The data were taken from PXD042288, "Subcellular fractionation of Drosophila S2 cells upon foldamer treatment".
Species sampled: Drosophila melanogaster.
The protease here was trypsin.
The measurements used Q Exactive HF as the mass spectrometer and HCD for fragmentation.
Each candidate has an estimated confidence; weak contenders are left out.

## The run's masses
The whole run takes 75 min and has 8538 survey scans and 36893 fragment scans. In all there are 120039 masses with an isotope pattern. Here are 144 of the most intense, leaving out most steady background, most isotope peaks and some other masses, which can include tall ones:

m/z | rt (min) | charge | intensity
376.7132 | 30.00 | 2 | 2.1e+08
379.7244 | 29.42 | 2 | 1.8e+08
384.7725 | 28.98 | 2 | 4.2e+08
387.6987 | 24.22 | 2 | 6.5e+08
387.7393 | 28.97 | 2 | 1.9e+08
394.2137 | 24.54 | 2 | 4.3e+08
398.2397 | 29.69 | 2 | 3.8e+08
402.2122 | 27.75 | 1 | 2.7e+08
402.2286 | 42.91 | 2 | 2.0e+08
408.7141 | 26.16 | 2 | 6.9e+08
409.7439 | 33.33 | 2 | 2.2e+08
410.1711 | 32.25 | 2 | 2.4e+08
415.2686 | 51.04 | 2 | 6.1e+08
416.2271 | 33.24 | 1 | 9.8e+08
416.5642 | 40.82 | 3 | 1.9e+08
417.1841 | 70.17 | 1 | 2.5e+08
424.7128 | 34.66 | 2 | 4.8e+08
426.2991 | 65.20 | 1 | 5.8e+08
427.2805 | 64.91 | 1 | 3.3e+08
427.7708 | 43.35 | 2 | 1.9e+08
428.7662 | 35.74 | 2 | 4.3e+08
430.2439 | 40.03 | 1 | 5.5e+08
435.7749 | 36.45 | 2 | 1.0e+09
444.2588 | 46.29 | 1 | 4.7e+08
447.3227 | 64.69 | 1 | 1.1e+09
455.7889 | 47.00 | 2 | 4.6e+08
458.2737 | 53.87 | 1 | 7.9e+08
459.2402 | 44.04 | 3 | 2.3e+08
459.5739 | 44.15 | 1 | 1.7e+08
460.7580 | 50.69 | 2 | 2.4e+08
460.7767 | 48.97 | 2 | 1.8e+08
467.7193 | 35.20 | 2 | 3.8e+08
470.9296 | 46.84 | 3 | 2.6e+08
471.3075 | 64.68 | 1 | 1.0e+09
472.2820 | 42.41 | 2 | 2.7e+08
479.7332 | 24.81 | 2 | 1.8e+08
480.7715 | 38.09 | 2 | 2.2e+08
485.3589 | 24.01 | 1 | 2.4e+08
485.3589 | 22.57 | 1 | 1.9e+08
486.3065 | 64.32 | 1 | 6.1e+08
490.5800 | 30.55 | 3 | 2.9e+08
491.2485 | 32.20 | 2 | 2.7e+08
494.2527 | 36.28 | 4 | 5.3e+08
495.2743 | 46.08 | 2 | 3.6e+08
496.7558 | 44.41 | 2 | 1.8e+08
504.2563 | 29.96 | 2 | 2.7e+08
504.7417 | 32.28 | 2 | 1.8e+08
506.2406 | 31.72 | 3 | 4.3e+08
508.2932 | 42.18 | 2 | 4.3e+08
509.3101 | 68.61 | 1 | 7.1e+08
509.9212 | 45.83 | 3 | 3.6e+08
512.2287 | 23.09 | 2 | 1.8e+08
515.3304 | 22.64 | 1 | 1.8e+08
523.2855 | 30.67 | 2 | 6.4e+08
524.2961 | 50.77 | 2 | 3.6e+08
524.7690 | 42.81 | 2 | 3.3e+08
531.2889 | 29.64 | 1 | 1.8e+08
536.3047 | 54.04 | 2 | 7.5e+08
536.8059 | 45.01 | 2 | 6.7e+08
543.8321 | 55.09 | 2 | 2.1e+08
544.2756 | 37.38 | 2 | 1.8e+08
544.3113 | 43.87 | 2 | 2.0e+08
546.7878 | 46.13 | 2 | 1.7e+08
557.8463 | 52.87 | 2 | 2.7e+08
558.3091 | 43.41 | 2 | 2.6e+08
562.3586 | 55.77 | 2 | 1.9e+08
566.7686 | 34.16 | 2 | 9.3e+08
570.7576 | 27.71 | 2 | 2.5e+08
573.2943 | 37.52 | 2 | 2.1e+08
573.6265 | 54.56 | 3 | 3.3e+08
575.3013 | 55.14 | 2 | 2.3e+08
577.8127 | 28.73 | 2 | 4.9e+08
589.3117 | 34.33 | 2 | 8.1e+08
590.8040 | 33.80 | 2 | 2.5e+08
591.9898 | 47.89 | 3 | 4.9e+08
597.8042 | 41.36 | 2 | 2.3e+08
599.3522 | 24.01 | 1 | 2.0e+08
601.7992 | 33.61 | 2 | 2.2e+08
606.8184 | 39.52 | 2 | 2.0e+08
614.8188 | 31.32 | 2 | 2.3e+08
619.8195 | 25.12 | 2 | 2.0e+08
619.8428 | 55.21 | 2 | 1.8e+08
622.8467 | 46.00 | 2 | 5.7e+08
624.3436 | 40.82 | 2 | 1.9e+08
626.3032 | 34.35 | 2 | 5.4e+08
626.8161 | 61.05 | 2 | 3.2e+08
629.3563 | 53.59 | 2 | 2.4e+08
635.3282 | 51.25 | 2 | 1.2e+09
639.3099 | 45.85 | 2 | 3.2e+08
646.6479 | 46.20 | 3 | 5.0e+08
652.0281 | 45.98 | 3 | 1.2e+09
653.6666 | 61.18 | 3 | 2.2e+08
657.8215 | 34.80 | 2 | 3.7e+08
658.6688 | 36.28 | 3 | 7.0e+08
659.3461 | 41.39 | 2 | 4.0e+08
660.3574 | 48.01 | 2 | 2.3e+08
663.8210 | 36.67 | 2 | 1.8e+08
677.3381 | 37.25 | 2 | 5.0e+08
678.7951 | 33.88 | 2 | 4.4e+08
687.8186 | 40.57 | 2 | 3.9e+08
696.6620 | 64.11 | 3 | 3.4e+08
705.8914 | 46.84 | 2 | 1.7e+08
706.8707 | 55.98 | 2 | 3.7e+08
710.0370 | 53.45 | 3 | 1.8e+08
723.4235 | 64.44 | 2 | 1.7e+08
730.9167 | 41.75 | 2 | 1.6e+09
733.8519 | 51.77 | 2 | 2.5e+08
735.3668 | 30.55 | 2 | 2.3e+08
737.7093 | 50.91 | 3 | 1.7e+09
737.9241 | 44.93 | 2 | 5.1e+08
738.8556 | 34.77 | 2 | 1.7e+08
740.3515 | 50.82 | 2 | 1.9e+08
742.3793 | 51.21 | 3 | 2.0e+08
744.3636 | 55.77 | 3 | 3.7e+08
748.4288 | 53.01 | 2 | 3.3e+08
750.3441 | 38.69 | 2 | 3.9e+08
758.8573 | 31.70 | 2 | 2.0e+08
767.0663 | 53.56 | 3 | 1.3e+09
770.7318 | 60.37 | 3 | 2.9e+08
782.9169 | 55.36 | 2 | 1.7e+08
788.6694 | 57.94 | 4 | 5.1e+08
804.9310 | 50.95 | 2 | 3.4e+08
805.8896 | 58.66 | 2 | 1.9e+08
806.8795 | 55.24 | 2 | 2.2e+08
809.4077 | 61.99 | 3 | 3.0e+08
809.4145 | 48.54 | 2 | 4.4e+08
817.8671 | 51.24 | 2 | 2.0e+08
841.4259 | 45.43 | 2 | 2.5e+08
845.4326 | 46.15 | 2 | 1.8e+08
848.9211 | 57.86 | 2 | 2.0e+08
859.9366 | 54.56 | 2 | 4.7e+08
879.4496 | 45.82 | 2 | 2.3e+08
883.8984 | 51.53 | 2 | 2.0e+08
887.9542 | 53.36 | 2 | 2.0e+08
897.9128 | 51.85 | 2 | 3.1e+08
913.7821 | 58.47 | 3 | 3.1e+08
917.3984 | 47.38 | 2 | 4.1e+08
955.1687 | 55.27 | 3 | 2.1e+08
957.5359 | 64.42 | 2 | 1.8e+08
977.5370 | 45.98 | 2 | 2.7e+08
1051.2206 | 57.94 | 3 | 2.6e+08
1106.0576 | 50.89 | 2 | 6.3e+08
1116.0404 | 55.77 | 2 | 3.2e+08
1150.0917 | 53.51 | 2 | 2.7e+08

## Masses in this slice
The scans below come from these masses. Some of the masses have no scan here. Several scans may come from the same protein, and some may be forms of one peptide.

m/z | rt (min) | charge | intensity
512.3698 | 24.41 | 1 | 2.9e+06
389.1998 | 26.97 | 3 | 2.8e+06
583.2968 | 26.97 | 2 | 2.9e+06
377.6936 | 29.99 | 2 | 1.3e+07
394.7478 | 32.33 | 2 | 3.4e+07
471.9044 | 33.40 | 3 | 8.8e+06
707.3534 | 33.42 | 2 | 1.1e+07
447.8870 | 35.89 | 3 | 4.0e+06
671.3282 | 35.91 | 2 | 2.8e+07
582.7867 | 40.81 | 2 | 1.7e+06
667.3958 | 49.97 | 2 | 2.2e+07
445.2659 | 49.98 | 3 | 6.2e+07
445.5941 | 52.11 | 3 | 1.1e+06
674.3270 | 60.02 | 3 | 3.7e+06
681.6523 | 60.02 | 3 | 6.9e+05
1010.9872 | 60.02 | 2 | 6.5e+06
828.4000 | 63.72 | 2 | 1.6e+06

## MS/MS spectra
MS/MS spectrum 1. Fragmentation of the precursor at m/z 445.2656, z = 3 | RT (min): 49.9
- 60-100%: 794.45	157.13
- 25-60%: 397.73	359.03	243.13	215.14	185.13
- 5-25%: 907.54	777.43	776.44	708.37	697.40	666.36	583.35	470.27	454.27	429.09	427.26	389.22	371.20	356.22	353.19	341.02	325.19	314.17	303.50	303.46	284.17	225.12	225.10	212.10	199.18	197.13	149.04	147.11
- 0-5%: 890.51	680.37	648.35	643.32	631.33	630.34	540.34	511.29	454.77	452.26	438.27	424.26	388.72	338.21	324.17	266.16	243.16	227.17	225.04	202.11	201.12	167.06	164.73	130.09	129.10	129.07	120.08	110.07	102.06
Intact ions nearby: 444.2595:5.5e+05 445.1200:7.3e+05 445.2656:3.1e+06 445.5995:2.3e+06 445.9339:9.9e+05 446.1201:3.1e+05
Matched peaks:
m/z 102.06: imm(E)
m/z 110.07: imm(H)
m/z 129.10: y1-H2O
m/z 130.09: y1-NH3
m/z 147.11: y1
m/z 157.13: a2
m/z 185.13: b2
m/z 199.18: int(IL-CO)
m/z 212.10: int(PN)
m/z 215.14: int(LE-CO)
m/z 225.10: int(SH)
m/z 225.12: int(LE-H2O)
m/z 227.17: int(IL)
m/z 243.13: int(LE)
m/z 266.16: y2-H2O
m/z 284.17: y2
m/z 314.17: b3
m/z 324.17: int(VSH)
m/z 325.19: int(LPN)
m/z 338.21: int(LEI-H2O)
m/z 353.19: y3-H2O
m/z 356.22: int(LEI)
m/z 371.20: y3
m/z 388.72: y7-H2O^2
m/z 389.22: y7-NH3^2
m/z 397.73: y7^2
m/z 424.26: int(PNLV)
m/z 427.26: b4
m/z 438.27: int(ILPN)
m/z 452.26: y4-H2O
m/z 454.27: y8^2
m/z 470.27: y4
m/z 511.29: int(PNLVS)
m/z 540.34: b5
m/z 583.35: y5
m/z 648.35: int(PNLVSH)
m/z 680.37: y6-NH3
m/z 697.40: y6
m/z 776.44: y7-H2O
m/z 777.43: y7-NH3
m/z 794.45: y7
m/z 890.51: y8-NH3
m/z 907.54: y8
Top hit: ALEILPNLVSHK
Assignment confidence: 0.99

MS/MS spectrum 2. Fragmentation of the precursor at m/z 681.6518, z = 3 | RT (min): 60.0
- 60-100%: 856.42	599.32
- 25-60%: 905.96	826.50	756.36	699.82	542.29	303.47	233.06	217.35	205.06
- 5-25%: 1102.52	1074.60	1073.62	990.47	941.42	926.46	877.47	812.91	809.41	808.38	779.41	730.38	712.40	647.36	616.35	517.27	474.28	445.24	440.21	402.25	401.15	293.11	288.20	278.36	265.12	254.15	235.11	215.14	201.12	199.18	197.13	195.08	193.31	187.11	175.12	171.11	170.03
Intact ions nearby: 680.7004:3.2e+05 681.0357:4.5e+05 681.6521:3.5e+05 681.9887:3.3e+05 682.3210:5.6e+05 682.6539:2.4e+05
Matched peaks:
m/z 175.12: y1
m/z 187.11: int(VS)
m/z 201.12: int(SI)
m/z 205.06: a2
m/z 233.06: b2
m/z 288.20: y2
m/z 401.15: b4-H2O
m/z 402.25: y3
m/z 517.27: y4
m/z 599.32: y5-NH3
m/z 616.35: y5
m/z 699.82: y12^2
m/z 730.38: y6
m/z 756.36: y13^2
m/z 812.91: y14^2
m/z 856.42: y15^2
m/z 905.96: y16^2
Top hit: AC[Carboxymethyl]VSILPDEGTFNVDNIR and a sodium ion in place of a proton (+21.982 Da), position not fixed by the fragments
Assignment confidence: 0.40
Other possibilities: another sequence or form (confidence 0.60)

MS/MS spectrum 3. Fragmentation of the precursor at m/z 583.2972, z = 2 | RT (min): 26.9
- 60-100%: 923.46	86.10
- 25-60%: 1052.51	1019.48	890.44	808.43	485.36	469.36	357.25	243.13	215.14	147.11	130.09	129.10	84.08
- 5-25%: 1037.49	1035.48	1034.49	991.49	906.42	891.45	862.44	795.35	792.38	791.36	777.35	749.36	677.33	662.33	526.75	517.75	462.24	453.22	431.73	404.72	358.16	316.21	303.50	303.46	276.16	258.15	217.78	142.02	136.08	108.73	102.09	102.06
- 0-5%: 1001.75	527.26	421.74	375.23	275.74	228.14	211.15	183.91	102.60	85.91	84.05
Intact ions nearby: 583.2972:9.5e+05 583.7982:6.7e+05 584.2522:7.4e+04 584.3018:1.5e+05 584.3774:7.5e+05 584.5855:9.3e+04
Matched peaks:
m/z 84.05: imm(E-H2O)
m/z 84.08: imm(K-NH3)
m/z 86.10: imm(L/I)
m/z 102.06: imm(E)
m/z 129.10: y1-H2O
m/z 130.09: y1-NH3
m/z 136.08: imm(Y)
m/z 147.11: y1
m/z 215.14: a2
m/z 243.13: b2
m/z 258.15: y2-H2O
m/z 276.16: y2
m/z 358.16: b3
m/z 404.72: y6^2
m/z 462.24: y7^2
m/z 517.75: y8-H2O^2
m/z 526.75: y8^2
m/z 677.33: b5
m/z 791.36: b6
m/z 808.43: y6
m/z 862.44: a7
m/z 890.44: b7
m/z 923.46: y7
m/z 991.49: a8
m/z 1019.48: b8
m/z 1034.49: y8-H2O
m/z 1035.48: y8-NH3
m/z 1052.51: y8
Top hit: IEDYRNVEK
Assignment confidence: 0.99

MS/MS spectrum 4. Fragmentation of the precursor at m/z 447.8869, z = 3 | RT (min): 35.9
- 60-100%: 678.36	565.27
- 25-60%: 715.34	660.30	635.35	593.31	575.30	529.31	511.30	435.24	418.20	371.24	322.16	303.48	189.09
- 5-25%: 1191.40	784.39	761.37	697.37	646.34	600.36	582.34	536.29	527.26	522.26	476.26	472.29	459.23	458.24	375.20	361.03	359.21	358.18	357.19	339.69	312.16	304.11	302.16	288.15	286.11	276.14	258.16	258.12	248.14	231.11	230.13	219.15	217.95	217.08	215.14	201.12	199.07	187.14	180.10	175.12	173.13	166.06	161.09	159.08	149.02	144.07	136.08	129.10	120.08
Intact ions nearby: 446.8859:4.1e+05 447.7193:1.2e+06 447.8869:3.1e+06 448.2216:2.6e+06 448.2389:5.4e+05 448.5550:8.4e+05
Matched peaks:
m/z 120.08: imm(F)
m/z 175.12: y1
m/z 248.14: a2
m/z 258.12: b2-H2O
m/z 258.16: y2-CH4SO
m/z 276.14: b2
m/z 286.11: int(TSD-H2O)
m/z 288.15: y5-H2O^2
m/z 304.11: int(TSD)
m/z 322.16: y2
m/z 357.19: b3-H2O
m/z 358.18: b3-NH3
m/z 371.24: y3-CH4SO
m/z 375.20: b3
m/z 435.24: y3
m/z 458.24: b4-H2O
m/z 459.23: b4-NH3
m/z 472.29: y4-CH4SO
m/z 529.31: y5-CH4SO
m/z 536.29: y4
m/z 575.30: y5-H2O
m/z 593.31: y5
m/z 660.30: b6-H2O
m/z 761.37: y7-H2O
Top hit: QFVTSDAGTIM[Oxidation]R
Assignment confidence: 0.99

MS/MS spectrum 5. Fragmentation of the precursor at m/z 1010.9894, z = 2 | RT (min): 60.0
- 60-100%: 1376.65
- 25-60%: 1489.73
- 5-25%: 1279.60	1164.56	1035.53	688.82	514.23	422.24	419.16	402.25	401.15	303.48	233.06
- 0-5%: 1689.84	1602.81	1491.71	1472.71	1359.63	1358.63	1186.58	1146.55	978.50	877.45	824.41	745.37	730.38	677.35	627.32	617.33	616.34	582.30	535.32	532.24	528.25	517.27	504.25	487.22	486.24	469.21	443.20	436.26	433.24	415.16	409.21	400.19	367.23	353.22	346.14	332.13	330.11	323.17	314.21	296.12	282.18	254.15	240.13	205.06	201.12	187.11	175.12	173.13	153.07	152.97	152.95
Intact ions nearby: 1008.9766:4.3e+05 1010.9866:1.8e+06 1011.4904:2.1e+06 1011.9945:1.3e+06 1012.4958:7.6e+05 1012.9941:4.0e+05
Matched peaks:
m/z 173.13: int(SI-CO)
m/z 175.12: y1
m/z 187.11: int(VS)
m/z 201.12: int(SI)
m/z 205.06: a2
m/z 233.06: b2
m/z 314.21: int(SIL)
m/z 332.13: b3
m/z 401.15: b4-H2O
m/z 402.25: y3
m/z 419.16: b4
m/z 504.25: a5
m/z 514.23: b5-H2O
m/z 517.27: y4
m/z 532.24: b5
m/z 616.34: y5
m/z 627.32: b6-H2O
m/z 688.82: y12^2
m/z 730.38: y6
m/z 745.37: y13^2
m/z 877.45: y7
m/z 978.50: y8
m/z 1035.53: y9
m/z 1146.55: y10-H2O
m/z 1164.56: y10
m/z 1279.60: y11
m/z 1358.63: y12-H2O
m/z 1359.63: y12-NH3
m/z 1376.65: y12
m/z 1472.71: y13-NH3
m/z 1489.73: y13
m/z 1602.81: y14
m/z 1689.84: y15
Top hit: AC[+58.0055]VSILPDEGTFNVDNIR
Assignment confidence: 0.90

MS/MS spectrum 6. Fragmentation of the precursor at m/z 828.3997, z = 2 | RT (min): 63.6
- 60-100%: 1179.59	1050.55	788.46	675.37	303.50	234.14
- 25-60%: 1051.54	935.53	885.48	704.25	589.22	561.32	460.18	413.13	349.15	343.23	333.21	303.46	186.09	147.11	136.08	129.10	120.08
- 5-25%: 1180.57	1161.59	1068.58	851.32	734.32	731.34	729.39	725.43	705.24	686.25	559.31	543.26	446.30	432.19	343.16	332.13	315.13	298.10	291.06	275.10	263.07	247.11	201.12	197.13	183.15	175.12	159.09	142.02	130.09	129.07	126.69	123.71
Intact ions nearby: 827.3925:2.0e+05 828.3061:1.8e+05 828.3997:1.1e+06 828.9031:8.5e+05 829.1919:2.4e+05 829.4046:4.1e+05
Matched peaks:
m/z 120.08: imm(F)
m/z 129.10: y1-H2O
m/z 130.09: y1-NH3
m/z 136.08: imm(Y)
m/z 147.11: y1
m/z 186.09: int(GQ)
m/z 234.14: y2
m/z 275.10: b2-NH3
m/z 315.13: int(GQE)
m/z 332.13: b3-NH3
m/z 333.21: y3
m/z 343.16: int(LND)
m/z 349.15: b3
m/z 446.30: y4
m/z 460.18: b4-NH3
m/z 561.32: y5
m/z 589.22: b5-NH3
m/z 675.37: y6
m/z 704.25: b6-NH3
m/z 788.46: y7
m/z 851.32: b7-NH3
m/z 1050.55: y9
m/z 1161.59: y10-H2O
m/z 1179.59: y10
Top hit: QYGQEDFLNDLVSK
Assignment confidence: 0.99

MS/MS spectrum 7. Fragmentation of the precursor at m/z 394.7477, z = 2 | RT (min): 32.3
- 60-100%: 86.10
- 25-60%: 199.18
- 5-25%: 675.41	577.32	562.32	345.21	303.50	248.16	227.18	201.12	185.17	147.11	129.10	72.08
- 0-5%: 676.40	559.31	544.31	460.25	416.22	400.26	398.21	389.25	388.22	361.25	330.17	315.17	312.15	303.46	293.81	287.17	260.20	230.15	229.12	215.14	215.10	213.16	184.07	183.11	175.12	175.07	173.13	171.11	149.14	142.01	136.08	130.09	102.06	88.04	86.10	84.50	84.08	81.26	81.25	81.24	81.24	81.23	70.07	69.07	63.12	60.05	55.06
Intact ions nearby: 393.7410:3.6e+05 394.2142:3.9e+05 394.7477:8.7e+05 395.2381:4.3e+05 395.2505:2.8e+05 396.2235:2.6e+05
Matched peaks:
m/z 60.05: imm(S)
m/z 84.08: imm(K-NH3)
m/z 86.10: imm(L/I)
m/z 129.10: y1-H2O
m/z 130.09: y1-NH3
m/z 147.11: y1
m/z 171.11: int(LG)
m/z 199.18: a2
m/z 201.12: y4-NH3^2
m/z 215.14: int(LT)
m/z 227.18: b2
m/z 230.15: y2-H2O
m/z 248.16: y2
m/z 315.17: int(LGSG)
m/z 361.25: y3
m/z 400.26: y4-H2O
m/z 544.31: y6-H2O
m/z 562.32: y6
m/z 675.41: y7
Top hit: ILGSGLTK
Assignment confidence: 0.75
Other possibilities: another sequence or form (confidence 0.25)

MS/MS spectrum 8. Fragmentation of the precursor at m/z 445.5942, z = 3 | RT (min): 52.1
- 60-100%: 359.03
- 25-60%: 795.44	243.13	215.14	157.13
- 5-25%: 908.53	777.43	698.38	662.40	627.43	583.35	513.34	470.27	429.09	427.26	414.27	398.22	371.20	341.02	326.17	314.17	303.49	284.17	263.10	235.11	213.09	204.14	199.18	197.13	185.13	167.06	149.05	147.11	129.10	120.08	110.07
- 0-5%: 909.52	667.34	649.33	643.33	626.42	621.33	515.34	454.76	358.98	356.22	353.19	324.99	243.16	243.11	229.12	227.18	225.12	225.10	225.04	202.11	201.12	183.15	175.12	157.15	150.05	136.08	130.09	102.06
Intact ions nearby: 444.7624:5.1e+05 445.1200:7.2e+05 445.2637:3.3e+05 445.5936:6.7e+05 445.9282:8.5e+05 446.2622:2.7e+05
Against scan 1, this peptide measures about 0.99 Da heavier. Shared peaks include that scan's b2, b3, b4, y1, y2, y3, y4 and y5. Shifted by that mass, divided by the ion's charge: that scan's y6 to 698.38, y7 to 795.44, y7^2 to 398.22, y8 to 908.53, y8^2 to 454.76.
Matched peaks:
m/z 102.06: imm(E)
m/z 110.07: imm(H)
m/z 129.10: y1-H2O
m/z 130.09: y1-NH3
m/z 147.11: y1
m/z 157.13: a2
m/z 185.13: b2
m/z 284.17: y2
m/z 314.17: b3
m/z 326.17: int(LPN[Deamidated])
m/z 353.19: y3-H2O
m/z 356.22: int(LEI)
m/z 371.20: y3
m/z 398.22: y7^2
m/z 427.26: b4
m/z 454.76: y8^2
m/z 470.27: y4
m/z 583.35: y5
m/z 649.33: int(PN[Deamidated]LVSH)
m/z 698.38: y6
m/z 777.43: y7-H2O
m/z 795.44: y7
m/z 908.53: y8
Top hit: ALEILPN[Deamidated]LVSHK
Assignment confidence: 0.99

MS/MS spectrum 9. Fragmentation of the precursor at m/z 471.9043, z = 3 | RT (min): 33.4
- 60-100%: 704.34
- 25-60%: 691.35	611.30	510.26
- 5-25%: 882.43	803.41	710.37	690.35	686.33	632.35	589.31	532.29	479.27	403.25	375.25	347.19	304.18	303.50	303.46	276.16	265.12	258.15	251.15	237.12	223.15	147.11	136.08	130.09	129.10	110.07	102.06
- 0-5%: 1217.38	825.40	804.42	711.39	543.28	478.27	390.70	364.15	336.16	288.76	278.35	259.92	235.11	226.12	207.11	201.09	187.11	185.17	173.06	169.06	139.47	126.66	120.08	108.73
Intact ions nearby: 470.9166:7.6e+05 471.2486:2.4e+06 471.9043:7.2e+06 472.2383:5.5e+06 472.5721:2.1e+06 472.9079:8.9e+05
Matched peaks:
m/z 102.06: imm(E)
m/z 120.08: imm(F)
m/z 129.10: y1-H2O
m/z 130.09: y1-NH3
m/z 136.08: imm(Y)
m/z 147.11: y1
m/z 173.06: int(GD)
m/z 207.11: int(YA-CO)
m/z 235.11: int(YA)
m/z 237.12: int(TY-CO)
m/z 258.15: y2-H2O
m/z 265.12: int(TY)
m/z 276.16: y2
m/z 304.18: b2
m/z 336.16: int(TYA)
m/z 347.19: y3
m/z 364.15: int(YAE)
m/z 375.25: a3
m/z 403.25: b3
m/z 510.26: y4
m/z 532.29: b4
m/z 589.31: b5
m/z 611.30: y5
m/z 686.33: b6-H2O
m/z 704.34: b6
m/z 710.37: y6
m/z 803.41: b7
m/z 825.40: y7
m/z 882.43: y8
Top hit: RFVEGDVTYAEK
Assignment confidence: 0.99

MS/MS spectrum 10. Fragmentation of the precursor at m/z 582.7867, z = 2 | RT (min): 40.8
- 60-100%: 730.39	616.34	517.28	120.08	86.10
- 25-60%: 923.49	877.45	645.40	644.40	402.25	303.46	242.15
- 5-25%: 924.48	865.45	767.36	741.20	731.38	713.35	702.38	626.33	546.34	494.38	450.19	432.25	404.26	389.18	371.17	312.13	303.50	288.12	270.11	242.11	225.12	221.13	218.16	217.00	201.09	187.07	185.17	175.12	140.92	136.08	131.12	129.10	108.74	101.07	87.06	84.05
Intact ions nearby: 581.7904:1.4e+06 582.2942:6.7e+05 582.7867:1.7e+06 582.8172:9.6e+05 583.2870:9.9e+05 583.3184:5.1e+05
Compared with scan 5, this peptide measures about 856.41 Da lighter. The peaks in common include scan 5's y1, y3, y4, y5, y6 and y7.
Matched peaks:
m/z 84.05: imm(E-H2O)
m/z 86.10: imm(L/I)
m/z 87.06: imm(N)
m/z 120.08: imm(F)
m/z 175.12: y1
m/z 187.07: b2
m/z 270.11: b3-H2O
m/z 288.12: b3
m/z 402.25: y3
m/z 517.28: y4
m/z 616.34: y5
m/z 713.35: y6-NH3
m/z 730.39: y6
m/z 877.45: y7
Top hit: EGTFNVDNIR
Assignment confidence: 0.99

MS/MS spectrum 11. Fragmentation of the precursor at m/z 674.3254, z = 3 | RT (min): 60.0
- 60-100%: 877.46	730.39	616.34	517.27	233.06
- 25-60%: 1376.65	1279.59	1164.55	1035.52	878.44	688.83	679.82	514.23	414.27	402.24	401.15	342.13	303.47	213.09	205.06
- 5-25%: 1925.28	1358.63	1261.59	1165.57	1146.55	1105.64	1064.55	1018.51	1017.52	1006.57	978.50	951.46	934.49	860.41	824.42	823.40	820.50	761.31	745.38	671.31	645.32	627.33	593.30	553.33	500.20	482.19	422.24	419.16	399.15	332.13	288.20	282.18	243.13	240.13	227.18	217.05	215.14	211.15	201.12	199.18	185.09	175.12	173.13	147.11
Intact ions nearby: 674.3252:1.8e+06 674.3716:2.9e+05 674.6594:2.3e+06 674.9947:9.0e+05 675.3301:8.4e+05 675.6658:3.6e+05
The same neutral mass as scan 5, in a different charge state and at about the same time. The peaks in common include that scan's y6, y7, y8, y9, y11, y12, y12^2 and y13^2.
Matched peaks:
m/z 173.13: int(SI-CO)
m/z 175.12: y1
m/z 185.09: int(PD-CO)
m/z 199.18: int(IL-CO)
m/z 201.12: int(SI)
m/z 205.06: a2
m/z 211.15: int(LP)
m/z 213.09: int(PD)
m/z 227.18: int(IL)
m/z 233.06: b2
m/z 288.20: y2
m/z 332.13: b3
m/z 342.13: int(PDE)
m/z 399.15: int(PDEG)
m/z 401.15: b4-H2O
m/z 402.24: y3
m/z 419.16: b4
m/z 500.20: int(PDEGT)
m/z 514.23: b5-H2O
m/z 517.27: y4
m/z 616.34: y5
m/z 627.33: b6-H2O
m/z 645.32: b6
m/z 679.82: y12-H2O^2
m/z 688.83: y12^2
m/z 730.39: y6
m/z 745.38: y13^2
m/z 877.46: y7
m/z 978.50: y8
m/z 1017.52: y9-H2O
m/z 1018.51: y9-H2O isotope
m/z 1035.52: y9
m/z 1146.55: y10-H2O
m/z 1261.59: y11-H2O
m/z 1279.59: y11
m/z 1358.63: y12-H2O
m/z 1376.65: y12
Top hit: AC[+58.0055]VSILPDEGTFNVDNIR
Assignment confidence: 0.90

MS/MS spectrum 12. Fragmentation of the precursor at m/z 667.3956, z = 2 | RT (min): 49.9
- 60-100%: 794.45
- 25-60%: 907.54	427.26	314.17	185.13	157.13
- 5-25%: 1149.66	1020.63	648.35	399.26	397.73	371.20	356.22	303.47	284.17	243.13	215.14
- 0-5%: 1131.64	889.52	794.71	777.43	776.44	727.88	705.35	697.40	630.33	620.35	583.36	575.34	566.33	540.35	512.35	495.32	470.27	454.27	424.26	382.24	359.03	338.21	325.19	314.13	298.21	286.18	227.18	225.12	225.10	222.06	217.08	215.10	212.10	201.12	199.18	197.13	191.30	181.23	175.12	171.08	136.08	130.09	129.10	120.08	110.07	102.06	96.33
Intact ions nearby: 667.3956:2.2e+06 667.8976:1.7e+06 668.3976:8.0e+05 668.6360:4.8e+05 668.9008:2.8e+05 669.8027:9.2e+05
The same neutral mass as scan 1, at another charge and at about the same time. Shared peaks include that scan's y3, y4, y5, y6, y7, y7^2, y8 and y8^2.
Matched peaks:
m/z 102.06: imm(E)
m/z 110.07: imm(H)
m/z 129.10: y1-H2O
m/z 130.09: y1-NH3
m/z 157.13: a2
m/z 185.13: b2
m/z 199.18: int(IL-CO)
m/z 212.10: int(PN)
m/z 215.14: int(LE-CO)
m/z 225.10: int(SH)
m/z 225.12: int(LE-H2O)
m/z 227.18: int(IL)
m/z 243.13: int(LE)
m/z 284.17: y2
m/z 286.18: a3
m/z 314.17: b3
m/z 325.19: int(LPN)
m/z 338.21: int(LEI-H2O)
m/z 356.22: int(LEI)
m/z 371.20: y3
m/z 397.73: y7^2
m/z 399.26: a4
m/z 427.26: b4
m/z 454.27: y8^2
m/z 470.27: y4
m/z 512.35: a5
m/z 540.35: b5
m/z 566.33: y5-NH3
m/z 575.34: y10^2
m/z 583.36: y5
m/z 648.35: int(PNLVSH)
m/z 697.40: y6
m/z 776.44: y7-H2O
m/z 777.43: y7-NH3
m/z 794.45: y7
m/z 889.52: y8-H2O
m/z 907.54: y8
m/z 1020.63: y9
m/z 1131.64: y10-H2O
m/z 1149.66: y10
Top hit: ALEILPNLVSHK
Assignment confidence: 0.99

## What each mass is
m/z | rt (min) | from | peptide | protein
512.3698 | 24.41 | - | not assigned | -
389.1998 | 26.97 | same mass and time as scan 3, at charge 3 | IEDYRNVEK | CCT8
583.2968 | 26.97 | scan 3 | IEDYRNVEK | CCT8
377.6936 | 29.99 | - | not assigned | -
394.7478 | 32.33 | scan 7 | ILGSGLTK (uncertain) | CCT8, if the peptide is right
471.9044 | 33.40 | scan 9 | RFVEGDVTYAEK | CCT8
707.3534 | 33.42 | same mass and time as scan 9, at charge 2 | RFVEGDVTYAEK | CCT8
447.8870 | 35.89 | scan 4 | QFVTSDAGTIM[Oxidation]R | CCT8
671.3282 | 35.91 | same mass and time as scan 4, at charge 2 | QFVTSDAGTIM[Oxidation]R | CCT8
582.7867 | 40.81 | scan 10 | EGTFNVDNIR | CCT8
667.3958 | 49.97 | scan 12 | ALEILPNLVSHK | CCT8
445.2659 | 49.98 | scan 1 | ALEILPNLVSHK | CCT8
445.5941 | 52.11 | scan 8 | ALEILPN[Deamidated]LVSHK | CCT8
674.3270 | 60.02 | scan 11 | AC[+58.0055]VSILPDEGTFNVDNIR | CCT8
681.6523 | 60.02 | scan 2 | AC[Carboxymethyl]VSILPDEGTFNVDNIR plus a sodium ion in place of a proton (+21.982 Da), site not determined (only a guess) | CCT8, if the peptide is right
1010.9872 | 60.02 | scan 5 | AC[+58.0055]VSILPDEGTFNVDNIR | CCT8
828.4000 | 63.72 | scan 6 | QYGQEDFLNDLVSK | CCT8

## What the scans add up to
- Scans 1, 3, 4, 5, 6, 8, 9, 10, 11 and 12: 7 peptides of T-complex protein 1 subunit theta (CCT8, Q7K3J0). These scans cover residues 63-74, 139-159, 172-203 and 225-236 of its 546 residues. Scans 2 and 7 may belong here too.